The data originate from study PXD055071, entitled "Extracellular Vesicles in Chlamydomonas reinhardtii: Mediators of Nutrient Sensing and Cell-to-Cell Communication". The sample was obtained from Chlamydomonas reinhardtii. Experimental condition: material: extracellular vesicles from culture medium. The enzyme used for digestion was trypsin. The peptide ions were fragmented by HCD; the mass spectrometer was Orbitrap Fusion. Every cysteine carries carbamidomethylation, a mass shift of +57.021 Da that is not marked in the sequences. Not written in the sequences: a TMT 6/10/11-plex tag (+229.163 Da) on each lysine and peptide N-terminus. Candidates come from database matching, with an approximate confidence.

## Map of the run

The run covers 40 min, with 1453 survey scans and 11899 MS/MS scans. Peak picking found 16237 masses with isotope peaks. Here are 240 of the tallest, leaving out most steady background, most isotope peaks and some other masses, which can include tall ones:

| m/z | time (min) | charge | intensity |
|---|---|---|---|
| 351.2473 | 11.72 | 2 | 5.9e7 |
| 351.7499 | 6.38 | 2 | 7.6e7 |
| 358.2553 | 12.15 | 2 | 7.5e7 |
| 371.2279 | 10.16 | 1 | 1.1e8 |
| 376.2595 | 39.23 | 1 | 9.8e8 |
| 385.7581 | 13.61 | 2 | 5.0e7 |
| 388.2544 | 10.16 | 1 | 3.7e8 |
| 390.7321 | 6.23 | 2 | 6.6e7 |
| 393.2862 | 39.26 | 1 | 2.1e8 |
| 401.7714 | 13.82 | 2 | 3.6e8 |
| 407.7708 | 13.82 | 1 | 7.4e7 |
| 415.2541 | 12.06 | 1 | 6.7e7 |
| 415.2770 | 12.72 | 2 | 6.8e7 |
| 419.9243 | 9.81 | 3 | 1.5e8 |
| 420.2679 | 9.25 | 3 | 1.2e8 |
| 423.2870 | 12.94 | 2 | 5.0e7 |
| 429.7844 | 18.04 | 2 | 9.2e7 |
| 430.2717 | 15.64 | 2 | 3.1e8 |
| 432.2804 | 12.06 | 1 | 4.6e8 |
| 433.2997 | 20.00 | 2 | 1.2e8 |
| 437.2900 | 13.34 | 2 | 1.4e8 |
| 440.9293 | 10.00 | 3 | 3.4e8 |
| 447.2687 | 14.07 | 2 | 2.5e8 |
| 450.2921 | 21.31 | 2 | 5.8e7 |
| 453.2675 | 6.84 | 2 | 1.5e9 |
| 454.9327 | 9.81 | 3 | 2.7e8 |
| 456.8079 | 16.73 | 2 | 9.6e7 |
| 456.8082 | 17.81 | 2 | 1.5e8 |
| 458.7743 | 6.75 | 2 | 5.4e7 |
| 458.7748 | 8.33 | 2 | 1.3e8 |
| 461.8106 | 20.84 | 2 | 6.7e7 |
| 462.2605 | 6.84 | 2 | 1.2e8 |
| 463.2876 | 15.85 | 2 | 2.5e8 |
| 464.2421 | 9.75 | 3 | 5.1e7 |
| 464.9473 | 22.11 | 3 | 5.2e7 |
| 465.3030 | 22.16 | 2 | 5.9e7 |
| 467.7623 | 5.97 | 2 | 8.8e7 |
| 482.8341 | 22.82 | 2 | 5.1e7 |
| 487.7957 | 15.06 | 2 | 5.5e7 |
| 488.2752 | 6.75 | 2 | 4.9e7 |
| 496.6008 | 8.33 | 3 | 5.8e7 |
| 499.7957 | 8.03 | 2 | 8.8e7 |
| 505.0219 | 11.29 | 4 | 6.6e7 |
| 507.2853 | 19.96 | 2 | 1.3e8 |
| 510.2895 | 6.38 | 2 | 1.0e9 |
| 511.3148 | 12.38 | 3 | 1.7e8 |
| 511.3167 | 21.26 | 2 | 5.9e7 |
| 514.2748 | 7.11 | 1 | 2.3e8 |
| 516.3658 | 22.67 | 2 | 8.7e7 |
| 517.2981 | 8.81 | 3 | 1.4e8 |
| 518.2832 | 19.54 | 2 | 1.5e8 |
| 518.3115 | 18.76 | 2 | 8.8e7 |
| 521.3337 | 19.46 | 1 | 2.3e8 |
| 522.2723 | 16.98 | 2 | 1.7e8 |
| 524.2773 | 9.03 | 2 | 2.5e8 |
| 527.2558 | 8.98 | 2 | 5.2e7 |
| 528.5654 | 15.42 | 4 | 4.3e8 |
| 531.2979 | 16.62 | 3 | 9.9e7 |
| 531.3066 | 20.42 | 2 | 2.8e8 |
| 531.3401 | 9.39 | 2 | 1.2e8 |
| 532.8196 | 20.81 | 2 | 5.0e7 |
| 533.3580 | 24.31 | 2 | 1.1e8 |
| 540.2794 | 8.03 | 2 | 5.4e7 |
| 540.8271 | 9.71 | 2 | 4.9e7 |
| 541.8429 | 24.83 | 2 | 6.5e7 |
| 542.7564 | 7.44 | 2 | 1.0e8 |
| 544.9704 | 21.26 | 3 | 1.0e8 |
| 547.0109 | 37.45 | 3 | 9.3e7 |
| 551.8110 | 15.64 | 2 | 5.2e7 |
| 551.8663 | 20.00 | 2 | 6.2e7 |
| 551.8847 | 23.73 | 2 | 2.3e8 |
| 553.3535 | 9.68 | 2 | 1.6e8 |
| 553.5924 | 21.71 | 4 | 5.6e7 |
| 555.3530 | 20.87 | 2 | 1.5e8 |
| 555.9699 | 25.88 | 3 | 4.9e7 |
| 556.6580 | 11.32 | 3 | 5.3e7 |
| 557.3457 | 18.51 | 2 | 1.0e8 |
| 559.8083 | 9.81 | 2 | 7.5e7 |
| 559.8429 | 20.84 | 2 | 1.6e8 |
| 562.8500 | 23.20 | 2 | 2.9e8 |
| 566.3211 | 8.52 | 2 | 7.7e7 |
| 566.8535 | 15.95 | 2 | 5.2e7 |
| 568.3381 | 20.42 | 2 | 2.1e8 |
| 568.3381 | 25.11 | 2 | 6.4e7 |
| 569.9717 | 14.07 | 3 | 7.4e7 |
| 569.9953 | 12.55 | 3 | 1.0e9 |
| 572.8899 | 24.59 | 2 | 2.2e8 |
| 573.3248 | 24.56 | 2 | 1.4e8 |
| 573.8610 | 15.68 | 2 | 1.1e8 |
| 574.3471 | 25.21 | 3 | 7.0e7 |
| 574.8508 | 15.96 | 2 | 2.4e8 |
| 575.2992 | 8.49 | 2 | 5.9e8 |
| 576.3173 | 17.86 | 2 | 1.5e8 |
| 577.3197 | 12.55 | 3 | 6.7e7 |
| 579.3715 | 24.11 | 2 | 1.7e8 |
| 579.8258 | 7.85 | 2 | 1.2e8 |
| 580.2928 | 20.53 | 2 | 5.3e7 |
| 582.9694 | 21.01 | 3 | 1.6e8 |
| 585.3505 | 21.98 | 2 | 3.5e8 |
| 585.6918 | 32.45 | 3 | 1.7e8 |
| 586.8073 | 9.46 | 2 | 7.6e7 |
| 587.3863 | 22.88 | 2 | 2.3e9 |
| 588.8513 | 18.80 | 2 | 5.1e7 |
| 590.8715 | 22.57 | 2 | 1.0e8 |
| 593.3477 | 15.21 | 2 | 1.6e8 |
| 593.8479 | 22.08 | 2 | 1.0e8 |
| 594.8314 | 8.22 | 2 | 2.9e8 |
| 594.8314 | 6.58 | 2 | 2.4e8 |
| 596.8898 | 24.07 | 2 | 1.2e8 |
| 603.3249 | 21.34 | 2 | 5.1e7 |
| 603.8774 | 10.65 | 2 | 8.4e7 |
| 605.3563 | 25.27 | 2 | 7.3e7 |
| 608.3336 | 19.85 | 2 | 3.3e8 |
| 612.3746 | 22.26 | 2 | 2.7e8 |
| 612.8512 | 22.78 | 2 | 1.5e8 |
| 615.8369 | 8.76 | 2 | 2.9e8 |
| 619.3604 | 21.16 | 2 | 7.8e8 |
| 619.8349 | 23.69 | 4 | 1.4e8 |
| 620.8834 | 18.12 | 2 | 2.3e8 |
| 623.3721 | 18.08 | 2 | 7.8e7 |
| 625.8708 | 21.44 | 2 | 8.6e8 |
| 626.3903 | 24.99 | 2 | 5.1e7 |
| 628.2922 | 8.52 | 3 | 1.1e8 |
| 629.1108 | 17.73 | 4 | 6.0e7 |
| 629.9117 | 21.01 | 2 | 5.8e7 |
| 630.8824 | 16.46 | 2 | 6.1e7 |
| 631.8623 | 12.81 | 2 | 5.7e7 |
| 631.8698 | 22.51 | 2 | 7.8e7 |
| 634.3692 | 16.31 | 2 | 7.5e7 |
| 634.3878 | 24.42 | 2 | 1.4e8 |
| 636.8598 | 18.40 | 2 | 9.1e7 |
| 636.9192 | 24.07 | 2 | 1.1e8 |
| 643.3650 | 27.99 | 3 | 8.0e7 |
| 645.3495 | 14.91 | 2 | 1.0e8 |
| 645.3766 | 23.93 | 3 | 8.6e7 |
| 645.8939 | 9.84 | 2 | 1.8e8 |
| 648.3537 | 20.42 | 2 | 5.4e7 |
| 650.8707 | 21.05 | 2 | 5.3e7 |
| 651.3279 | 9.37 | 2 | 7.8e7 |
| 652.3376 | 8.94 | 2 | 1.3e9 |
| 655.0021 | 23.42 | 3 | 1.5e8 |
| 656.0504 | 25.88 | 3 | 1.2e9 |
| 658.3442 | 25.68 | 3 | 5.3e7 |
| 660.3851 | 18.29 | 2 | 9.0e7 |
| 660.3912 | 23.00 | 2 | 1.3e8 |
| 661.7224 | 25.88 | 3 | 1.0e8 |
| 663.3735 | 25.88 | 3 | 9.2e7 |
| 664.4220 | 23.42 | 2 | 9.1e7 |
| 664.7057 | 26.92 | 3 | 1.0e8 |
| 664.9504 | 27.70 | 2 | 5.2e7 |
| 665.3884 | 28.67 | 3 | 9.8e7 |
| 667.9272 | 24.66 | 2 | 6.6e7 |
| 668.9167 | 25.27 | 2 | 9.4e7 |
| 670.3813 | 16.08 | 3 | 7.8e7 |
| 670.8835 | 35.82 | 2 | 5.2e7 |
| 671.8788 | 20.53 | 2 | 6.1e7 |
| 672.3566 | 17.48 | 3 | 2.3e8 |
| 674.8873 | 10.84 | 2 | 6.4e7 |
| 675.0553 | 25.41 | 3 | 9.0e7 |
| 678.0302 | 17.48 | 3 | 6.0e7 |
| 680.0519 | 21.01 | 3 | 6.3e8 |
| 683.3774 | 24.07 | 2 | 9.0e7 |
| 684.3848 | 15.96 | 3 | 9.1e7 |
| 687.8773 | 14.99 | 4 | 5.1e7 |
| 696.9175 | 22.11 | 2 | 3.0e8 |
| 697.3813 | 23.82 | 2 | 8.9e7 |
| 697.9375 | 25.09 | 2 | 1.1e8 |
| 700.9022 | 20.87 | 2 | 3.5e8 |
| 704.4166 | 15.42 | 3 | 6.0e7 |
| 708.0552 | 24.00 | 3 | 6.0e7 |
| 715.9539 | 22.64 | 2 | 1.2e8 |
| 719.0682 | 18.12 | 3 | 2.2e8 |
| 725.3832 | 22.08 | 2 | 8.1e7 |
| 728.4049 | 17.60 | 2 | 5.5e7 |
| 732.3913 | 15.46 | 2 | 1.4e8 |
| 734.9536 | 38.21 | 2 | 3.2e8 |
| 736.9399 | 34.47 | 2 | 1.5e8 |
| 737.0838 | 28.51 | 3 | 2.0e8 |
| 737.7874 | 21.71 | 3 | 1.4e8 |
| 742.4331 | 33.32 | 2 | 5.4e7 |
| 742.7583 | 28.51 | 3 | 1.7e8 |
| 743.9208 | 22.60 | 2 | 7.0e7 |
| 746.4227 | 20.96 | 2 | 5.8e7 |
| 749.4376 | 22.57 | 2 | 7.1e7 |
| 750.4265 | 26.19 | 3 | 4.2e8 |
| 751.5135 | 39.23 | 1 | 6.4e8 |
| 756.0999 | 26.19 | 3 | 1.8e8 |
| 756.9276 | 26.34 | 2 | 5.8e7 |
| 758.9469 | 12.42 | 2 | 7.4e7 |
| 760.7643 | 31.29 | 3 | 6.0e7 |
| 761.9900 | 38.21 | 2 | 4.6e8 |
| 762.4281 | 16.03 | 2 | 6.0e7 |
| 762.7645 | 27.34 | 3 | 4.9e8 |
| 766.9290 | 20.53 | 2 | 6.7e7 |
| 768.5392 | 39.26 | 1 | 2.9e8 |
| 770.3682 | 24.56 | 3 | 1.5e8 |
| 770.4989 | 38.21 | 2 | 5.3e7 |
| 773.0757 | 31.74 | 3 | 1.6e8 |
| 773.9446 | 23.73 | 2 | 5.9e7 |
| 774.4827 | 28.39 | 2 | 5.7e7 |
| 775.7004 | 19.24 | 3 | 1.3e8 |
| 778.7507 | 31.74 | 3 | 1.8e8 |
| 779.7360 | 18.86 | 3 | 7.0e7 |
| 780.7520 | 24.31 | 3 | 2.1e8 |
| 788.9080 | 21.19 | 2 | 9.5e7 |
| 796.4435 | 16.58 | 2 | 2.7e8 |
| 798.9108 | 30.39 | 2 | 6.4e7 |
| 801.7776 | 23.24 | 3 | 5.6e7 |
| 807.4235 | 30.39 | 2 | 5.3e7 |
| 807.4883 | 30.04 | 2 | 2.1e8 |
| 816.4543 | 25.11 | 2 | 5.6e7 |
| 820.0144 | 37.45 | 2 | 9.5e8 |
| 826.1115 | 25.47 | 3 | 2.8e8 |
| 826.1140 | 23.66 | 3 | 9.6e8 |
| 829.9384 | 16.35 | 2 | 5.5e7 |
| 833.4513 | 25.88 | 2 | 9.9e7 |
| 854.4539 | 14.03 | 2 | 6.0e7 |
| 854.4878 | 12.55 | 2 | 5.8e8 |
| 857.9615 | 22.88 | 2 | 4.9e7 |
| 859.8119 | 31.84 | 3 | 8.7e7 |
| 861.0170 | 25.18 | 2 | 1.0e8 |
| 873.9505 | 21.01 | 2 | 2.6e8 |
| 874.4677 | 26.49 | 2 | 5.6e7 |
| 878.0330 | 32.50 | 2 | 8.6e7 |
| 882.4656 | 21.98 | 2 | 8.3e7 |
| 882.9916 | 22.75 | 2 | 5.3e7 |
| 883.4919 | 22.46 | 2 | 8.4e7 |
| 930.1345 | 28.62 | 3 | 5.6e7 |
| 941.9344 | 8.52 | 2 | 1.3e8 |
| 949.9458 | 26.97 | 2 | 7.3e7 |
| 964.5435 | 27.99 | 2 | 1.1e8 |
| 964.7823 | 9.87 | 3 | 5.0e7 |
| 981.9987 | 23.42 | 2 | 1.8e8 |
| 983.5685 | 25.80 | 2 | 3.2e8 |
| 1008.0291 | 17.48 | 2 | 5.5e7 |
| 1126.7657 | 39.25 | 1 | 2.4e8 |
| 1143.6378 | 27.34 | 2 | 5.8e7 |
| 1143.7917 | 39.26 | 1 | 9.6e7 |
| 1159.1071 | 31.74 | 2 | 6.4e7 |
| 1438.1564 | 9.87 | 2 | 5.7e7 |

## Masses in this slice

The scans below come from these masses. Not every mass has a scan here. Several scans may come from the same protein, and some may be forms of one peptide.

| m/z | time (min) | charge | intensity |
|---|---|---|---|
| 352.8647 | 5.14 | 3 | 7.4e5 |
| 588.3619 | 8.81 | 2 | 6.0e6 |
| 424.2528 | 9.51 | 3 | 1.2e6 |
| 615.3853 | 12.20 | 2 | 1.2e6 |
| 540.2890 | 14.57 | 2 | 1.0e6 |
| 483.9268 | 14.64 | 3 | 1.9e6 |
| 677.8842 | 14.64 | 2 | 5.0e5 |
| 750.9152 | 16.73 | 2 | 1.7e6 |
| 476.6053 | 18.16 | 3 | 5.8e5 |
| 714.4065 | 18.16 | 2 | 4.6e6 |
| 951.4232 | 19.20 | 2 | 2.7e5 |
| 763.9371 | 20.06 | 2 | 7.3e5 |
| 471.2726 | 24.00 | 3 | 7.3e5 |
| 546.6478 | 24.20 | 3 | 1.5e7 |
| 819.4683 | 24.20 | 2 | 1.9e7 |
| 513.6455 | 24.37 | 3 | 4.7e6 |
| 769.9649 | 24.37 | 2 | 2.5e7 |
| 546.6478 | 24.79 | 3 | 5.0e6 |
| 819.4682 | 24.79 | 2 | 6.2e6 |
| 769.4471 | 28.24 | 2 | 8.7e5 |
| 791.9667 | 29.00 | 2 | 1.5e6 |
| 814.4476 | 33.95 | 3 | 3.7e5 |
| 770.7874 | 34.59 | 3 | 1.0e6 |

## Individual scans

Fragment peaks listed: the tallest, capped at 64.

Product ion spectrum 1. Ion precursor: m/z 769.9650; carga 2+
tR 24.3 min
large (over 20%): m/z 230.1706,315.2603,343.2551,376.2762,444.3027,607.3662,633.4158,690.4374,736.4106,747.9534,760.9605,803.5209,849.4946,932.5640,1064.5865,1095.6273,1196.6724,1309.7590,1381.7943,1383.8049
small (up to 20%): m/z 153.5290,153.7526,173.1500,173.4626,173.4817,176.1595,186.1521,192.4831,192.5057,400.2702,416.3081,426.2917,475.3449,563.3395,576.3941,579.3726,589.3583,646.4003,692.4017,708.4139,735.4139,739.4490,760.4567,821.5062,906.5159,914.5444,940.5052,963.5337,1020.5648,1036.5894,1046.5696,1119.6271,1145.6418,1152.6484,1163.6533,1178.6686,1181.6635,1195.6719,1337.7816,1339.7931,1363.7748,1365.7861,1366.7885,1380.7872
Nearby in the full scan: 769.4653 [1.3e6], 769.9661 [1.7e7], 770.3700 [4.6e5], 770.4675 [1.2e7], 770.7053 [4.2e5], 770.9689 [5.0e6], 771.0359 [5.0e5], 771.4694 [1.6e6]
Potential peptides: {"LTYELGGTVK": 0.99}
Assignments: 736.4106 = b4; 230.1706 = intact tag; 690.4374 = y5; 1196.6724 = y9; 803.5209 = y6; 376.2762 = y1; 343.2551 = b1; 760.9605 = precursor-H2O^2+; 849.4946 = b5; 1095.6273 = y8; 444.3027 = b2; 932.5640 = y7; 1064.5865 = b8; 607.3662 = b3; 633.4158 = y4; 315.2603 = a1; 906.5159 = b6; 1163.6533 = b9; 475.3449 = y2; 963.5337 = b7; 708.4139 = a4; 576.3941 = y3; 1145.6418 = b9-H2O; 579.3726 = a3; 1046.5696 = b8-H2O; 1036.5894 = a8; 589.3583 = b3-H2O; 914.5444 = y7-H2O; 416.3081 = a2; 426.2917 = b2-H2O; 1178.6686 = y9-H2O

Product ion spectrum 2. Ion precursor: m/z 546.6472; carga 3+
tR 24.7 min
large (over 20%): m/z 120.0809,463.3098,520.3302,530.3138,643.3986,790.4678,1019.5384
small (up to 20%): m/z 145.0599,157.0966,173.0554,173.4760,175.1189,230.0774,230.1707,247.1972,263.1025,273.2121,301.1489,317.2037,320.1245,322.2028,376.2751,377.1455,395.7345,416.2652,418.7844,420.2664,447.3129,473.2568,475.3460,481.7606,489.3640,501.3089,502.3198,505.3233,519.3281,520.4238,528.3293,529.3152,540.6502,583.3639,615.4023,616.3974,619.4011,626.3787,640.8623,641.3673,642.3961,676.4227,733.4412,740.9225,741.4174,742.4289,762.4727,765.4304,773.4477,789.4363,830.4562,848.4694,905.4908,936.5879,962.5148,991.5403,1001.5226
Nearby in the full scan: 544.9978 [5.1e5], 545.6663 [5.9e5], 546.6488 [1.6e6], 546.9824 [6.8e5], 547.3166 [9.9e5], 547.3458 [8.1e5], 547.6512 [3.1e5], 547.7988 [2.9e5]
Potential peptides: {"SVNLFN[Deamidated]GGVGSK": 0.99}
Assignments: 520.3302 = y3; 643.3986 = b4; 1019.5384 = b8; 530.3138 = b3; 120.0809 = imm(F); 790.4678 = b5; 463.3098 = y2; 848.4694 = y7; 376.2751 = y1; 230.1707 = intact tag; 615.4023 = a4; 905.4908 = b6; 676.4227 = y5; 619.4011 = y4; 230.0774 = int N[Deamidated]GG; 502.3198 = a3; 733.4412 = y6; 962.5148 = b7; 1001.5226 = b8-H2O; 762.4727 = a5; 991.5403 = a8; 320.1245 = int FN[Deamidated]G; 301.1489 = int GVGS; 173.0554 = int N[Deamidated]G; 263.1025 = int FN[Deamidated]; 157.0966 = int GV; 830.4562 = y7-H2O; 145.0599 = int GS; 317.2037 = b1; 540.6502 = precursor-H2O^3+; 377.1455 = int FN[Deamidated]GG; 773.4477 = b5-NH3; 626.3787 = b4-NH3

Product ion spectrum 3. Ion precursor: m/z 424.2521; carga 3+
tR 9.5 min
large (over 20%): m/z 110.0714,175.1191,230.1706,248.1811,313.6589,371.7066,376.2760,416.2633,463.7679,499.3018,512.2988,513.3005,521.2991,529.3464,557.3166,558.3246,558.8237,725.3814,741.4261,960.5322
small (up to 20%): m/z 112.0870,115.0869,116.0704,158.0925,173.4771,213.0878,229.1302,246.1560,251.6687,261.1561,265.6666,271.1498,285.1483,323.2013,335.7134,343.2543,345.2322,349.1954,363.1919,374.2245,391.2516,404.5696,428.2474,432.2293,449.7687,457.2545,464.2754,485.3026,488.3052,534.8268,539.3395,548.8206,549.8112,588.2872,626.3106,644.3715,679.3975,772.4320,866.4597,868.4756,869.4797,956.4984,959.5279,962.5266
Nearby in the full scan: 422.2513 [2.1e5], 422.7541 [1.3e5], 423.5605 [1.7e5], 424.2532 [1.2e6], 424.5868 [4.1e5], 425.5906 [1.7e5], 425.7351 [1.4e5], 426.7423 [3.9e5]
Potential peptides: {"GSRPDLAVAR": 0.99}
Assignments: 371.7066 = b5^2+; 529.3464 = y5; 513.3005 = b8^2+; 175.1191 = y1; 230.1706 = intact tag; 463.7679 = b7^2+; 741.4261 = y7; 725.3814 = b5-NH3; 416.2633 = y4; 644.3715 = y6; 265.6666 = b3^2+; 548.8206 = b9^2+; 229.1302 = y2-NH3; 428.2474 = b6^2+; 158.0925 = y1-NH3; 363.1919 = b5-NH3^2+; 112.0870 = imm(R-NH3); 246.1560 = y2; 374.2245 = b2

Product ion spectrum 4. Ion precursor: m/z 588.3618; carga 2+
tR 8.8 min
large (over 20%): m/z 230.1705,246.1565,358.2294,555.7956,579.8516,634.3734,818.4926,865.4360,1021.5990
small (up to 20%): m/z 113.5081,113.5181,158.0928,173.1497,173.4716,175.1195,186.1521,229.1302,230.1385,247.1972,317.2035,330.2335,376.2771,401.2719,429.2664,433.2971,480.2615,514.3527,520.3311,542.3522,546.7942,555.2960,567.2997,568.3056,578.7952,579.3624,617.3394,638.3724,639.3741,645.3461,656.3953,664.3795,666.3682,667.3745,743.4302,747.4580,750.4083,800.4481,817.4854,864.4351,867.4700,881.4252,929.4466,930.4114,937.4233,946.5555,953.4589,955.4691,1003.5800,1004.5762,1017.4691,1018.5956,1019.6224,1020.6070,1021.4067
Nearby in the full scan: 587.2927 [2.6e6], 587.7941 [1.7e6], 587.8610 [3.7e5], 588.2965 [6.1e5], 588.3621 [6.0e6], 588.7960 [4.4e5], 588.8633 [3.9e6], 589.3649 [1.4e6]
Potential peptides: {"QAINSGK": 0.99}
Assignments: 818.4926 = y6; 230.1705 = intact tag; 579.8516 = precursor-NH3^2+; 634.3734 = y4; 358.2294 = b1; 429.2664 = b2; 747.4580 = y5; 542.3522 = b3; 656.3953 = b4; 520.3311 = y3; 433.2971 = y2; 330.2335 = a1; 376.2771 = y1; 639.3741 = b4-NH3; 579.3624 = precursor-H2O^2+; 743.4302 = b5; 401.2719 = a2; 800.4481 = b6; 514.3527 = a3

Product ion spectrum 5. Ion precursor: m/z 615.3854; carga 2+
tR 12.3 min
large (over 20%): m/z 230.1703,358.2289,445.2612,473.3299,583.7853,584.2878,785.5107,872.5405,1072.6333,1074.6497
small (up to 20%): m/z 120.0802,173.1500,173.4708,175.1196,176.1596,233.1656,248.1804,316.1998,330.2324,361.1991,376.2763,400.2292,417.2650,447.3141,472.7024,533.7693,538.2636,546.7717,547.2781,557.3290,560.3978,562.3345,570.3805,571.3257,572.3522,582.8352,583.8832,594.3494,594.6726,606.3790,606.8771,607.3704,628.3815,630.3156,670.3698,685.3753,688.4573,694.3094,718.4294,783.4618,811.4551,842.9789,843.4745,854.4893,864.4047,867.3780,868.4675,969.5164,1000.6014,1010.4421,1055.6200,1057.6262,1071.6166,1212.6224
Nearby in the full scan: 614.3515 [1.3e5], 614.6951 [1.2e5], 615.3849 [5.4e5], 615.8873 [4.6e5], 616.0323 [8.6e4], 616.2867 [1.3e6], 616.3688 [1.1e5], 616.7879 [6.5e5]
Potential peptides: {"QSPQLAK": 0.99}
Assignments: 785.5107 = y5; 872.5405 = y6; 230.1703 = intact tag; 445.2612 = b2; 358.2289 = b1; 376.2763 = y1; 447.3141 = y2; 606.8771 = precursor-NH3^2+; 606.3790 = precursor-H2O^2+; 670.3698 = b4; 854.4893 = b6; 783.4618 = b5; 330.2324 = a1; 560.3978 = y3; 417.2650 = a2; 688.4573 = y4

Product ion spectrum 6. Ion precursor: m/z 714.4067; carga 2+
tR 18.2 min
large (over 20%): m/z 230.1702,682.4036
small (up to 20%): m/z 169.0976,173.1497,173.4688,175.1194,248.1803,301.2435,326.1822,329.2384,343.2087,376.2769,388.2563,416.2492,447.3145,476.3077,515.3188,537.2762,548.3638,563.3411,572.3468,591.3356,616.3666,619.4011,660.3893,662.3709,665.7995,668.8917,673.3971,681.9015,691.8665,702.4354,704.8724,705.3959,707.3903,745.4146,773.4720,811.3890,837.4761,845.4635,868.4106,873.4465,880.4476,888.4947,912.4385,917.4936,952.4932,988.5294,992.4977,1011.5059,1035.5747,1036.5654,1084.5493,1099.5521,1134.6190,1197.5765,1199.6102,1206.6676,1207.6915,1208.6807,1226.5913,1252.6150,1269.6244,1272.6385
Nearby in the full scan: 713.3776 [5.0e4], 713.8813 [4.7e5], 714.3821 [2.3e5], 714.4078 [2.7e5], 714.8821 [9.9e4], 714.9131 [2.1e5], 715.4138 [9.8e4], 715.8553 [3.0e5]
Potential peptides: {"VFDAM[Oxidation]ATAK": 0.90}
Assignments: 682.4036 = precursor-CH4SO^2+; 230.1702 = intact tag; 591.3356 = b3; 773.4720 = y6-CH4SO; 1035.5747 = y8-CH4SO; 329.2384 = b1; 301.2435 = a1; 705.3959 = precursor-H2O^2+; 376.2769 = y1; 662.3709 = b4; 447.3145 = y2; 619.4011 = y4; 1099.5521 = y8; 702.4354 = y5-CH4SO; 476.3077 = b2; 837.4761 = y6; 548.3638 = y3; 745.4146 = b5-CH4SO; 563.3411 = a3; 917.4936 = b7-CH4SO; 880.4476 = b6; 952.4932 = y7; 988.5294 = b8-CH4SO

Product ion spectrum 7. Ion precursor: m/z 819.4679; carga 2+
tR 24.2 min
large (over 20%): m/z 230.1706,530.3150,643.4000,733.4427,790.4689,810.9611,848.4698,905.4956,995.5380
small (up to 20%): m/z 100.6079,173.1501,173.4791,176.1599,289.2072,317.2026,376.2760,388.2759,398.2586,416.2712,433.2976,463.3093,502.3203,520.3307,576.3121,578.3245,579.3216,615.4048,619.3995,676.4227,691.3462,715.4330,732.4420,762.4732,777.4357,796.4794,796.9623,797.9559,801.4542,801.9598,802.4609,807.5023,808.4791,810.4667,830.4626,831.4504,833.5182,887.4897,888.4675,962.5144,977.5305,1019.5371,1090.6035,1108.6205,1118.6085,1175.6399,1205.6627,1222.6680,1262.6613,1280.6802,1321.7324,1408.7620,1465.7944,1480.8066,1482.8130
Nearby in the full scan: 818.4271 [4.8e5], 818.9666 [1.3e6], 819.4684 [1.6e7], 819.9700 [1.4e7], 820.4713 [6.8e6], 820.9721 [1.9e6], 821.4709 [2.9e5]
Same neutral mass as scan 2, at another charge. Shared peaks include that scan's b8, y1, y2, y3, y4, y5, y6 and y7.
Potential peptides: {"SVNLFN[Deamidated]GGVGSK": 0.99}
Assignments: 733.4427 = y6; 905.4956 = b6; 848.4698 = y7; 643.4000 = b4; 230.1706 = intact tag; 530.3150 = b3; 790.4689 = b5; 810.9611 = precursor-NH3^2+; 995.5380 = y8; 520.3307 = y3; 317.2026 = b1; 416.2712 = b2; 810.4667 = precursor-H2O^2+; 615.4048 = a4; 376.2760 = y1; 1222.6680 = y10; 676.4227 = y5; 388.2759 = a2; 463.3093 = y2; 1108.6205 = y9; 762.4732 = a5; 1118.6085 = b9; 1019.5371 = b8; 289.2072 = a1; 619.3995 = y4; 962.5144 = b7; 831.4504 = y7-NH3; 502.3203 = a3; 1321.7324 = y11; 715.4330 = y6-H2O; 830.4626 = y7-H2O; 888.4675 = b6-NH3; 1090.6035 = y9-H2O; 1175.6399 = b10; 398.2586 = b2-H2O; 1262.6613 = b11; 977.5305 = y8-H2O; 887.4897 = b6-H2O

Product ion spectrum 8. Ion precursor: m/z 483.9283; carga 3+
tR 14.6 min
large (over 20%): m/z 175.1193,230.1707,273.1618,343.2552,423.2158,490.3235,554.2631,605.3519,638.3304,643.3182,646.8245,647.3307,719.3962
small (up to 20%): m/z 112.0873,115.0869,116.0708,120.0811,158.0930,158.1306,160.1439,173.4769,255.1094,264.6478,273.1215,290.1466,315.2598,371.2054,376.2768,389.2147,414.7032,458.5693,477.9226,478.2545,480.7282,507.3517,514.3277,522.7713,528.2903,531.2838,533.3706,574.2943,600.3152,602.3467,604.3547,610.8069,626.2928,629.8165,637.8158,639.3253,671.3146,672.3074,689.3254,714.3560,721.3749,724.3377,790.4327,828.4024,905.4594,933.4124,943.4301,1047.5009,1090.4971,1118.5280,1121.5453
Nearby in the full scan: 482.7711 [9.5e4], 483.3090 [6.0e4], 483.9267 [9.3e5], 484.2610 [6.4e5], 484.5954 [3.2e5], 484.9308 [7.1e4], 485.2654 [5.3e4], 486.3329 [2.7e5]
Potential peptides: {"IFDNADRVDR": 0.99}
Assignments: 423.2158 = y7^2+; 605.3519 = b3; 175.1193 = y1; 638.3304 = b9^2+; 273.1618 = y4^2+; 343.2552 = b1; 643.3182 = y5-NH3; 719.3962 = b4; 490.3235 = b2; 230.1707 = intact tag; 554.2631 = y9^2+; 389.2147 = y3; 905.4594 = b6; 120.0811 = imm(F); 528.2903 = y4-NH3; 714.3560 = y6-NH3; 315.2598 = a1; 414.7032 = y7-NH3^2+; 478.2545 = precursor-NH3^3+; 290.1466 = y2; 112.0873 = imm(R-NH3); 531.2838 = b7^2+; 1090.4971 = y9-NH3; 158.0930 = y1-NH3; 477.9226 = precursor-H2O^3+; 943.4301 = y8-NH3; 371.2054 = y3-H2O; 828.4024 = y7-NH3; 273.1215 = y2-NH3; 629.8165 = b9-NH3^2+; 790.4327 = b5; 264.6478 = y4-NH3^2+; 522.7713 = b7-NH3^2+; 480.7282 = y8^2+

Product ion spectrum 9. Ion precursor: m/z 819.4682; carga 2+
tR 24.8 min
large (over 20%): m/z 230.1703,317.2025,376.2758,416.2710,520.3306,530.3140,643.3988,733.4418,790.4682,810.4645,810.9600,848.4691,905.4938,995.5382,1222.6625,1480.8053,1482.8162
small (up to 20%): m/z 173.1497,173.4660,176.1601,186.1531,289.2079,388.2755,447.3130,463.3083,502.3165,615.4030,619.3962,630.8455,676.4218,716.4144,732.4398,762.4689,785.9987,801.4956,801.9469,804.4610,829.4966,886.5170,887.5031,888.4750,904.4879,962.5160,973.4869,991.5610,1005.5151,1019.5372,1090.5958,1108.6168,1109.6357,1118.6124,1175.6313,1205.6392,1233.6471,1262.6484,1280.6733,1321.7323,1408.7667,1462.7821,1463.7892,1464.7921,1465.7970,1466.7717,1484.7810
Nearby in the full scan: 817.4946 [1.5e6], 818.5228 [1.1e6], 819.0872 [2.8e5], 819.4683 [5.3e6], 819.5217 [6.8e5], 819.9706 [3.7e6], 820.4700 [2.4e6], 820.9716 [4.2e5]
Same precursor as scan 7. The peaks in common include that scan's y4, y5, y6, y7, y8, y9, y10 and y11.
Potential peptides: {"SVNLFN[Deamidated]GGVGSK": 0.99}
Assignments: 733.4418 = y6; 905.4938 = b6; 230.1703 = intact tag; 810.9600 = precursor-NH3^2+; 995.5382 = y8; 848.4691 = y7; 530.3140 = b3; 520.3306 = y3; 643.3988 = b4; 810.4645 = precursor-H2O^2+; 376.2758 = y1; 1222.6625 = y10; 317.2025 = b1; 790.4682 = b5; 416.2710 = b2; 1019.5372 = b8; 1118.6124 = b9; 1108.6168 = y9; 615.4030 = a4; 388.2755 = a2; 1321.7323 = y11; 463.3083 = y2; 676.4218 = y5; 619.3962 = y4; 962.5160 = b7; 1175.6313 = b10; 1262.6484 = b11; 289.2079 = a1; 888.4750 = b6-NH3; 762.4689 = a5; 502.3165 = a3; 716.4144 = y6-NH3; 1205.6392 = y10-NH3

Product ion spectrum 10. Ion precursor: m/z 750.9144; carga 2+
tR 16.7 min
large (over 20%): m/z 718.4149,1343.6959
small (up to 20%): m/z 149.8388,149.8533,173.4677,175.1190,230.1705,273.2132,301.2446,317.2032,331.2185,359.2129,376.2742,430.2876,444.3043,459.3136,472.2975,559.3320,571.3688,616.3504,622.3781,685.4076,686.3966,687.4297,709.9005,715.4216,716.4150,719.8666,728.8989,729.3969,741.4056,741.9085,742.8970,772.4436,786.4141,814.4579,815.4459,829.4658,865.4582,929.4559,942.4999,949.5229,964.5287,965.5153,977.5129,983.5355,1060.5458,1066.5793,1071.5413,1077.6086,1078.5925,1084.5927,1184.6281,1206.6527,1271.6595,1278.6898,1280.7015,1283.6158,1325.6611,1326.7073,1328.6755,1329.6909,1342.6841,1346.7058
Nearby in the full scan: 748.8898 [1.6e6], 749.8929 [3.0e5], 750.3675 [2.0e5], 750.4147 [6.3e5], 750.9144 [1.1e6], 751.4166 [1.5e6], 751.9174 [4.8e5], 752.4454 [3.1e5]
Potential peptides: {"SLEGVGGPGTIER": 0.99}
Assignments: 230.1705 = intact tag; 942.4999 = y10; 741.9085 = precursor-H2O^2+; 829.4658 = b7; 175.1190 = y1; 1071.5413 = y11; 786.4141 = y8; 715.4216 = b5; 317.2032 = b1; 1184.6281 = y12; 559.3320 = b3; 1326.7073 = b12; 772.4436 = b6; 1084.5927 = b10; 430.2876 = b2; 729.3969 = y7; 616.3504 = b4; 965.5153 = b9-H2O; 687.4297 = a5; 1066.5793 = b10-H2O; 983.5355 = b9
Likely co-fragmented peptide: EIVNEYM[Oxidation]K (2+, m/z 750.41): 376.2742 = y1; 472.2975 = b2; 571.3688 = b3; 685.4076 = b4; 814.4579 = b5; 977.5129 = b6

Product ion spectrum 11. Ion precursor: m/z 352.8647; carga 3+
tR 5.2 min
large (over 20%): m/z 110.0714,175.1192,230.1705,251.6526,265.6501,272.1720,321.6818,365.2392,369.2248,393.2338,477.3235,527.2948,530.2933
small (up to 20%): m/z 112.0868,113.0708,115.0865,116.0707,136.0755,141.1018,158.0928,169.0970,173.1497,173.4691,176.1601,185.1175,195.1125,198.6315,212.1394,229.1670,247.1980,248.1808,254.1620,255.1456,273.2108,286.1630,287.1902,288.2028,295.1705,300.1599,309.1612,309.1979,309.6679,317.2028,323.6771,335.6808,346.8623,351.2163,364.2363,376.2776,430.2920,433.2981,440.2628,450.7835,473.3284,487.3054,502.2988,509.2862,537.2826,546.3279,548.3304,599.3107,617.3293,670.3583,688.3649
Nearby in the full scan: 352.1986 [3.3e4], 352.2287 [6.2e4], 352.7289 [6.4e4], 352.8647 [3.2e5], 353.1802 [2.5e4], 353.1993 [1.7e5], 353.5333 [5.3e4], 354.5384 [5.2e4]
Potential peptides: {"YHSAPPR": 0.99}
Assignments: 110.0714 = imm(H); 230.1705 = intact tag; 393.2338 = b1; 175.1192 = y1; 369.2248 = y3; 365.2392 = a1; 265.6501 = b2^2+; 272.1720 = y2; 527.2948 = y5; 530.2933 = b2; 255.1456 = y2-NH3; 300.1599 = b3-H2O^2+; 440.2628 = y4; 158.0928 = y1-NH3; 502.2988 = a2; 185.1175 = y3^2+; 112.0868 = imm(R-NH3); 136.0755 = imm(Y); 169.0970 = int AP; 346.8623 = precursor-H2O^3+; 141.1018 = int AP-CO; 335.6808 = b4-H2O^2+; 351.2163 = y3-H2O; 617.3293 = b3; 195.1125 = int PP; 323.6771 = y6-H2O^2+; 688.3649 = b4; 509.2862 = y5-H2O; 599.3107 = b3-H2O; 254.1620 = y2-H2O; 670.3583 = b4-H2O

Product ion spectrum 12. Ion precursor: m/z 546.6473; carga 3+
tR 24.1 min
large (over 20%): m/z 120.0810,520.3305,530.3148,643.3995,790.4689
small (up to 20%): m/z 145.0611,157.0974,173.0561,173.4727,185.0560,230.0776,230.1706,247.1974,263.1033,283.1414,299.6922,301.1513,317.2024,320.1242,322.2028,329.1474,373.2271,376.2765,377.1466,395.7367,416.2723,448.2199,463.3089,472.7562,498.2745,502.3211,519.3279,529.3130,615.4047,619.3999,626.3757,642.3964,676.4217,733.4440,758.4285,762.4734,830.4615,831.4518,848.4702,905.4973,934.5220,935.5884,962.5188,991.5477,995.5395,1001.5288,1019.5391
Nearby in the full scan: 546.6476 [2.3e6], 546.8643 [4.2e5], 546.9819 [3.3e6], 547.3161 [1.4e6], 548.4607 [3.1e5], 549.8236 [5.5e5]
The same precursor as scan 2. The peaks in common include that scan's b8, y1, y2, y3, y4, y5, y6 and y7.
Potential peptides: {"SVNLFN[Deamidated]GGVGSK": 0.99}
Assignments: 520.3305 = y3; 643.3995 = b4; 530.3148 = b3; 120.0810 = imm(F); 790.4689 = b5; 1019.5391 = b8; 848.4702 = y7; 463.3089 = y2; 615.4047 = a4; 376.2765 = y1; 230.0776 = int N[Deamidated]GG; 676.4217 = y5; 619.3999 = y4; 733.4440 = y6; 502.3211 = a3; 230.1706 = intact tag; 962.5188 = b7; 416.2723 = b2; 1001.5288 = b8-H2O; 301.1513 = int GVGS; 762.4734 = a5; 905.4973 = b6; 173.0561 = int N[Deamidated]G; 145.0611 = int GS; 830.4615 = y7-H2O; 157.0974 = int GV; 320.1242 = int FN[Deamidated]G; 317.2024 = b1; 831.4518 = y7-NH3; 263.1033 = int FN[Deamidated]; 991.5477 = a8; 329.1474 = int N[Deamidated]GGV; 626.3757 = b4-NH3; 995.5395 = y8; 377.1466 = int FN[Deamidated]GG; 498.2745 = y8^2+; 934.5220 = a7

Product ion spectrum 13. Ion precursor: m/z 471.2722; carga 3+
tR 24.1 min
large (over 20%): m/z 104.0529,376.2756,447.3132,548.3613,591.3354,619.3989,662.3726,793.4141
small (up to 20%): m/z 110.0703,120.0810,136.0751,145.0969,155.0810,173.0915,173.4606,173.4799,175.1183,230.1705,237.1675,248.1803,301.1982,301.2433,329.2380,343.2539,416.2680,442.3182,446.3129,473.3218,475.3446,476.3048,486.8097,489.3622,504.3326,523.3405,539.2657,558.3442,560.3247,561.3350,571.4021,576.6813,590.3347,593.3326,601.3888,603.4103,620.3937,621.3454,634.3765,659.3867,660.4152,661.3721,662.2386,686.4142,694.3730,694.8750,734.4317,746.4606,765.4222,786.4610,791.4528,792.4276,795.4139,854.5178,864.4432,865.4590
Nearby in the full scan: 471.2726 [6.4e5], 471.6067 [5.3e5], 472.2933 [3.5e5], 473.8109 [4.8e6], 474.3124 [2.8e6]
Relative to scan 6, the neutral mass is about 16.00 Da lighter. Shared peaks include that scan's b1, b2, b3, b4, y1, y2, y3 and y4. Shifted by that mass: that scan's b6 to 864.4432.
Potential peptides: {"VFDAMATAK": 0.99}
Assignments: 662.3726 = b4; 591.3354 = b3; 376.2756 = y1; 447.3132 = y2; 793.4141 = b5; 548.3613 = y3; 619.3989 = y4; 104.0529 = imm(M); 230.1705 = intact tag; 601.3888 = y4-H2O; 864.4432 = b6; 329.2380 = b1; 120.0810 = imm(F); 765.4222 = a5; 145.0969 = int AT-CO; 301.1982 = y4-H2O^2+; 634.3765 = a4; 173.0915 = int AT; 476.3048 = b2; 155.0810 = int AT-H2O; 301.2433 = a1

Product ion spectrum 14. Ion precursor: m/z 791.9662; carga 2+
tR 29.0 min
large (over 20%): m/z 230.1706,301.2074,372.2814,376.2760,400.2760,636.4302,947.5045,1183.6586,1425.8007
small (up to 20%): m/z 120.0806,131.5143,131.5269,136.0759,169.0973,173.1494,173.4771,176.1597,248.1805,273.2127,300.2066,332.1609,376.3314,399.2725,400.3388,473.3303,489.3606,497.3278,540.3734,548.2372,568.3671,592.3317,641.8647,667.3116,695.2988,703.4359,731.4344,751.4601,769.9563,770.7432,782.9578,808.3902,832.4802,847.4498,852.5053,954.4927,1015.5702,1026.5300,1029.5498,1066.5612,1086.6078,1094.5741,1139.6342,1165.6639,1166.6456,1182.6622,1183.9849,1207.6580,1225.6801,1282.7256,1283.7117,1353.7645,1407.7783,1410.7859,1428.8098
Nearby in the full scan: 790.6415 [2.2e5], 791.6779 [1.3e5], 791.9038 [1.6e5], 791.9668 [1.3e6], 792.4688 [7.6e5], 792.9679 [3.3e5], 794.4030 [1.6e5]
Potential peptides: {"AVPAYTDFIK": 0.99}
Assignments: 1183.6586 = y8; 400.2760 = b2; 301.2074 = b1; 636.4302 = y3; 230.1706 = intact tag; 372.2814 = a2; 376.2760 = y1; 947.5045 = b7; 852.5053 = y5; 273.2127 = a1; 489.3606 = y2; 1015.5702 = y6; 1282.7256 = y9; 751.4601 = y4; 1094.5741 = b8; 1086.6078 = y7; 568.3671 = b4; 1207.6580 = b9; 731.4344 = b5; 592.3317 = y8^2+; 782.9578 = precursor-H2O^2+; 832.4802 = b6; 548.2372 = int PAYTD; 136.0759 = imm(Y); 169.0973 = int PA; 703.4359 = a5; 332.1609 = int PAY; 120.0806 = imm(F); 641.8647 = y9^2+; 540.3734 = a4; 497.3278 = b3

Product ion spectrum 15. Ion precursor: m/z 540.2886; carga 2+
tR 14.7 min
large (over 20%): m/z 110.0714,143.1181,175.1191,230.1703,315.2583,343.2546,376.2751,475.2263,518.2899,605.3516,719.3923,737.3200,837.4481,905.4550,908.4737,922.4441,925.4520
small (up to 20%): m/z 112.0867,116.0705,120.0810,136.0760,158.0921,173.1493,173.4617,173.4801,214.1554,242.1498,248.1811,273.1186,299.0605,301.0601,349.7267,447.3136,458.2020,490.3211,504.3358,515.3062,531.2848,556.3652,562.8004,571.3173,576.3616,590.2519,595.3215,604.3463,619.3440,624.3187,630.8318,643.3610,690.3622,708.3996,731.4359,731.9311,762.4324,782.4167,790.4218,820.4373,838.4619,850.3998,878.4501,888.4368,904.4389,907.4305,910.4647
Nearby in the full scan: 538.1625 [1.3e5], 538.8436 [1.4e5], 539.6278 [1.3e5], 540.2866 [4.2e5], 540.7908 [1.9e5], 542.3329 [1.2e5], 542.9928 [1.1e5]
Relative to scan 8, this peptide measures about 370.20 Da lighter. Recurring here: scan 8's b1, b2, b3, b4, b5, b6 and y1.
Potential peptides: {"IFDNADR": 0.98}
Assignments: 175.1191 = y1; 905.4550 = b6; 475.2263 = y4; 605.3516 = b3; 230.1703 = intact tag; 737.3200 = y6; 719.3923 = b4; 343.2546 = b1; 315.2583 = a1; 790.4218 = b5; 490.3211 = b2; 531.2848 = precursor-H2O^2+; 158.0921 = y1-NH3; 120.0810 = imm(F); 273.1186 = y2-NH3; 458.2020 = y4-NH3; 762.4324 = a5; 888.4368 = b6-NH3; 112.0867 = imm(R-NH3); 590.2519 = y5

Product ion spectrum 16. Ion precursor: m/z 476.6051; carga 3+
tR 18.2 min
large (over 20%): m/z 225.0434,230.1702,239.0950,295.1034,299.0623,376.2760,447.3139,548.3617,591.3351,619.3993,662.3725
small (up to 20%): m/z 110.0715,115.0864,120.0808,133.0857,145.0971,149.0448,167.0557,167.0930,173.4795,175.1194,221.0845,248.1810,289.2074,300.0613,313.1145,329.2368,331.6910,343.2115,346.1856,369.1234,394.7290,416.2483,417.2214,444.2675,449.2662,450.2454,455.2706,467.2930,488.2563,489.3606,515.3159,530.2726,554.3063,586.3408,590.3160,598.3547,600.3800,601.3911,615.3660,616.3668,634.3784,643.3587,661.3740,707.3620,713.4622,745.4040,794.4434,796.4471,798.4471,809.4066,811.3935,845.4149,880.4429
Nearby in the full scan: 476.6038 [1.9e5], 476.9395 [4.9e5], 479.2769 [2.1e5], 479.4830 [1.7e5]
The same neutral mass as scan 6, in a different charge state and at about the same time. Shared peaks include that scan's b1, b3, b4, b6, y1, y2, y3 and y4.
Potential peptides: {"VFDAM[Oxidation]ATAK": 0.99}
Assignments: 662.3725 = b4; 591.3351 = b3; 447.3139 = y2; 376.2760 = y1; 548.3617 = y3; 619.3993 = y4; 230.1702 = intact tag; 601.3911 = y4-H2O; 809.4066 = b5; 120.0808 = imm(F); 329.2368 = b1; 455.2706 = precursor-CH4SO^3+; 634.3784 = a4; 880.4429 = b6

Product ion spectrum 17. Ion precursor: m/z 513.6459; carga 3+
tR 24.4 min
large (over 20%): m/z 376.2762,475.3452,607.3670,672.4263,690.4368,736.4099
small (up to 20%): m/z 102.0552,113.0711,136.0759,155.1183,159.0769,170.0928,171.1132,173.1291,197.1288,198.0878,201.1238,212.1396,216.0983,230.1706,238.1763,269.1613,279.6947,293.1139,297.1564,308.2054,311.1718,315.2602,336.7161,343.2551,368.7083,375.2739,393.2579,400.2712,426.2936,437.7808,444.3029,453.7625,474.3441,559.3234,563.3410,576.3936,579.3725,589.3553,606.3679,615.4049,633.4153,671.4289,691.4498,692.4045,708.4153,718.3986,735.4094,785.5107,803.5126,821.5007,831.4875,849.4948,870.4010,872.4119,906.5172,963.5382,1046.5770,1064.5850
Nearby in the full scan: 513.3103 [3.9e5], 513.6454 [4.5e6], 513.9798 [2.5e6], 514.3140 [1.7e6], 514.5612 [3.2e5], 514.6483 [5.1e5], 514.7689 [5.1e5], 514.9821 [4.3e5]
The same neutral mass as scan 1, in a different charge state and at about the same time. Recurring here: that scan's b6, b7, b8, y1, y2, y3, y4 and y5.
Potential peptides: {"LTYELGGTVK": 0.99}
Assignments: 736.4099 = b4; 376.2762 = y1; 475.3452 = y2; 607.3670 = b3; 690.4368 = y5; 672.4263 = y5-H2O; 444.3029 = b2; 849.4948 = b5; 633.4153 = y4; 708.4153 = a4; 576.3936 = y3; 906.5172 = b6; 308.2054 = y4-H2O^2+; 230.1706 = intact tag; 615.4049 = y4-H2O; 136.0759 = imm(Y); 963.5382 = b7; 336.7161 = y5-H2O^2+; 343.2551 = b1; 102.0552 = imm(E); 1046.5770 = b8-H2O; 579.3725 = a3; 173.1291 = int TV-CO; 785.5107 = y6-H2O; 198.0878 = int GGT-H2O; 238.1763 = y2^2+; 821.5007 = a5; 589.3553 = b3-H2O; 216.0983 = int GGT; 279.6947 = y3-H2O^2+; 426.2936 = b2-H2O; 159.0769 = int GT; 393.2579 = y6-H2O^2+; 315.2602 = a1; 171.1132 = int LG; 1064.5850 = b8; 201.1238 = int TV; 831.4875 = b5-H2O; 718.3986 = b4-H2O; 293.1139 = int YE

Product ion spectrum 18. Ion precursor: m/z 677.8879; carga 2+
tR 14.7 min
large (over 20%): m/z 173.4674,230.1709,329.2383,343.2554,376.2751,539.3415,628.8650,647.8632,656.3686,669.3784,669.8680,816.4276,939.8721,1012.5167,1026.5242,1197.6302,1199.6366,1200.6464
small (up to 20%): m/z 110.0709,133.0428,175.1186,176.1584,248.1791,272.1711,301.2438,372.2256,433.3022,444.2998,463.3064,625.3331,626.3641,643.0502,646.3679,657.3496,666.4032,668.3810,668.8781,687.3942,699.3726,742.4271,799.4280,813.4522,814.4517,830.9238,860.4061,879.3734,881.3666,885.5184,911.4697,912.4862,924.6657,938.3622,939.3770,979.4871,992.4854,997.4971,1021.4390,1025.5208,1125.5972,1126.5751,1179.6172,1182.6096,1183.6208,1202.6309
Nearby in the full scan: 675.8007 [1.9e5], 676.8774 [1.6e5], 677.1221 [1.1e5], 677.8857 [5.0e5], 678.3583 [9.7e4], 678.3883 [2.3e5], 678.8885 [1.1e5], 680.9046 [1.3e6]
Potential peptides: {"LTNEEYK": 0.98}
Assignments: 230.1709 = intact tag; 376.2751 = y1; 669.3784 = precursor-NH3^2+; 1012.5167 = y6; 539.3415 = y2; 343.2554 = b1; 816.4276 = b5; 668.8781 = precursor-H2O^2+; 979.4871 = b6; 668.3810 = y3; 687.3942 = b4; 911.4697 = y5; 444.2998 = b2

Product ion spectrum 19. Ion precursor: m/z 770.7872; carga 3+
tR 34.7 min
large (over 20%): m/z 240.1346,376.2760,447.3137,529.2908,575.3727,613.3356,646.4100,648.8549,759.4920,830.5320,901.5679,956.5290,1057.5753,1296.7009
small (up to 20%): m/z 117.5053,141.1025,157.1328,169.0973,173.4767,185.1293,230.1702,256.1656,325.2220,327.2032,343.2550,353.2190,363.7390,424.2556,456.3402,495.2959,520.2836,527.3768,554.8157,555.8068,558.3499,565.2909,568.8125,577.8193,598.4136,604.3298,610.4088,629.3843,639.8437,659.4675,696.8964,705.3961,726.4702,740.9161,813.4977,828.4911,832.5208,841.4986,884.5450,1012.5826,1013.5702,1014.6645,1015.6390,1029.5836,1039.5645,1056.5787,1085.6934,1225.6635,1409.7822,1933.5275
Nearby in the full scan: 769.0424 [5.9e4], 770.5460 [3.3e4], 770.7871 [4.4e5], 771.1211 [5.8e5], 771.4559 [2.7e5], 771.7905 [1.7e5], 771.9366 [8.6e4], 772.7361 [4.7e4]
Potential peptides: {"LLAAQDDTPAAIAALAQAK": 0.99}
Assignments: 1057.5753 = b8; 646.4100 = y4; 575.3727 = y3; 447.3137 = y2; 376.2760 = y1; 759.4920 = y5; 240.1346 = int PAA; 901.5679 = y7; 830.5320 = y6; 1296.7009 = b11; 956.5290 = b7; 1039.5645 = b8-H2O; 169.0973 = int PA; 726.4702 = b5; 527.3768 = b3; 598.4136 = b4; 841.4986 = b6; 230.1702 = intact tag; 1225.6635 = b10; 558.3499 = y3-NH3; 256.1656 = int LAA; 353.2190 = int PAAI; 185.1293 = int LA; 141.1025 = int PA-CO; 456.3402 = b2; 424.2556 = int PAAIA; 1409.7822 = b12; 1085.6934 = y9; 343.2550 = b1; 629.3843 = y4-NH3; 495.2959 = int PAAIAA; 327.2032 = int AAIA; 813.4977 = y6-NH3; 884.5450 = y7-NH3; 1029.5836 = a8; 157.1328 = int LA-CO

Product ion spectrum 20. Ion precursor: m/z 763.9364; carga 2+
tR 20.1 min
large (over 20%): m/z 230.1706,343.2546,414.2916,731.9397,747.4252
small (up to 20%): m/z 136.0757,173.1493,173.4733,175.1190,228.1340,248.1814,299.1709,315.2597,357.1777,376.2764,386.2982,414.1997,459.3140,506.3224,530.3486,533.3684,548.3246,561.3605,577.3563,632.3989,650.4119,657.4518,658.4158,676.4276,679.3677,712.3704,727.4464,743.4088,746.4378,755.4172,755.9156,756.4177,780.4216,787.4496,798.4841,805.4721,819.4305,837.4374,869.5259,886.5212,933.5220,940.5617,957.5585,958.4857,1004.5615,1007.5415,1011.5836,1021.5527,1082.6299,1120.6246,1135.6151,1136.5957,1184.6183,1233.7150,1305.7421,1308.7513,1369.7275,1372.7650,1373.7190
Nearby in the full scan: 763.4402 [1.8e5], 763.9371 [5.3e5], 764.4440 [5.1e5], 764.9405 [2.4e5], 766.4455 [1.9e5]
Potential peptides: {"LYAVEQAM[Oxidation]K": 0.99}
Assignments: 731.9397 = precursor-CH4SO^2+; 230.1706 = intact tag; 343.2546 = b1; 376.2764 = y1; 315.2597 = a1; 1120.6246 = y8-CH4SO; 577.3563 = b3; 676.4276 = b4; 506.3224 = b2; 787.4496 = b5-H2O; 805.4721 = b5; 933.5220 = b6; 957.5585 = y7-CH4SO; 886.5212 = y6-CH4SO; 756.4177 = precursor-NH3^2+ M+2; 1004.5615 = b7; 658.4158 = b4-H2O; 459.3140 = y2-CH4SO; 357.1777 = int VEQ; 136.0757 = imm(Y); 755.9156 = precursor-NH3^2+ M+1; 530.3486 = y3-CH4SO; 755.4172 = precursor-NH3^2+; 1021.5527 = y7; 1184.6183 = y8

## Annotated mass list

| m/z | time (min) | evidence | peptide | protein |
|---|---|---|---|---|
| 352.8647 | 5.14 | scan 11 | YHSAPPR | CHLREDRAFT_111274 |
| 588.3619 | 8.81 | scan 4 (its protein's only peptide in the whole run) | QAINSGK | Uncharacterized protein (A8HQC6) (rests on one peptide) |
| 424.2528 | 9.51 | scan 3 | GSRPDLAVAR | Uncharacterized protein (A8HUJ5) |
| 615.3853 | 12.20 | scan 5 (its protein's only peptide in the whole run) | QSPQLAK | mannose-1-phosphate guanylyltransferase (A8J3F9) (rests on one peptide) |
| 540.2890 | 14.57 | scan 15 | IFDNADR | Vta1/callose synthase N-terminal domain-containing protein (A0A2K3DVA8) |
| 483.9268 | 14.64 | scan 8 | IFDNADRVDR | Vta1/callose synthase N-terminal domain-containing protein (A0A2K3DVA8) |
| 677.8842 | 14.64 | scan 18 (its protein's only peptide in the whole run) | LTNEEYK | Histone-binding protein RBBP4-like N-terminal domain-containing protein (A8J5R1) (rests on one peptide) |
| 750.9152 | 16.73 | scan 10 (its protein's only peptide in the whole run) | SLEGVGGPGTIER | Protein kinase domain-containing protein (A0A2K3D9X3) (rests on one peptide) |
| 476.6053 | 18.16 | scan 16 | VFDAM[Oxidation]ATAK | ABC transporter domain-containing protein (A0A2K3CXR7) |
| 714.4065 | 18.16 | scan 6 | VFDAM[Oxidation]ATAK | ABC transporter domain-containing protein (A0A2K3CXR7) |
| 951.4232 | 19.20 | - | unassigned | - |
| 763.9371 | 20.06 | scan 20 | LYAVEQAM[Oxidation]K | Vta1/callose synthase N-terminal domain-containing protein (A0A2K3DVA8) |
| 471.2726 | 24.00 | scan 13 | VFDAMATAK | ABC transporter domain-containing protein (A0A2K3CXR7) |
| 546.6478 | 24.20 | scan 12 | SVNLFN[Deamidated]GGVGSK | ABC transporter domain-containing protein (A0A2K3CXR7) |
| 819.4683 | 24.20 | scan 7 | SVNLFN[Deamidated]GGVGSK | ABC transporter domain-containing protein (A0A2K3CXR7) |
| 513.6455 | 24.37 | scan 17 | LTYELGGTVK | ABC transporter domain-containing protein (A0A2K3CXR7) |
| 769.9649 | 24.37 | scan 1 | LTYELGGTVK | ABC transporter domain-containing protein (A0A2K3CXR7) |
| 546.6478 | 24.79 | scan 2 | SVNLFN[Deamidated]GGVGSK | ABC transporter domain-containing protein (A0A2K3CXR7) |
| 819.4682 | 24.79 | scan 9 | SVNLFN[Deamidated]GGVGSK | ABC transporter domain-containing protein (A0A2K3CXR7) |
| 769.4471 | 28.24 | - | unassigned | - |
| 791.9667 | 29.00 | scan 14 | AVPAYTDFIK | CHLREDRAFT_111274 |
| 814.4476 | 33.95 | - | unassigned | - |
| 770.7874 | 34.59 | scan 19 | LLAAQDDTPAAIAALAQAK | Uncharacterized protein (A8HUJ5) |

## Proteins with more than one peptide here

- Scans 1, 2, 6, 7, 9, 12, 13, 16 and 17: 3 peptides of ABC transporter domain-containing protein (CHLRE_14g618400v5, A0A2K3CXR7). These scans cover residues 836-847, 972-981 and 994-1002 of its 1034 residues.
- Scans 3 and 19: 2 peptides of Uncharacterized protein (CHLRE_13g586200v5, A8HUJ5). These scans cover residues 247-265 and 381-390 of its 450 residues.
- Scans 8, 15 and 20: 3 peptides of Vta1/callose synthase N-terminal domain-containing protein (CHLRE_03g145227v5, A0A2K3DVA8). These scans cover residues 37-45 and 89-98 of its 607 residues.
- Scans 11 and 14: 2 peptides of Ribosome biogenesis protein BOP1 homolog (CHLREDRAFT_111274, A8ID74). These scans cover residues 402-411 and 710-716 of its 797 residues.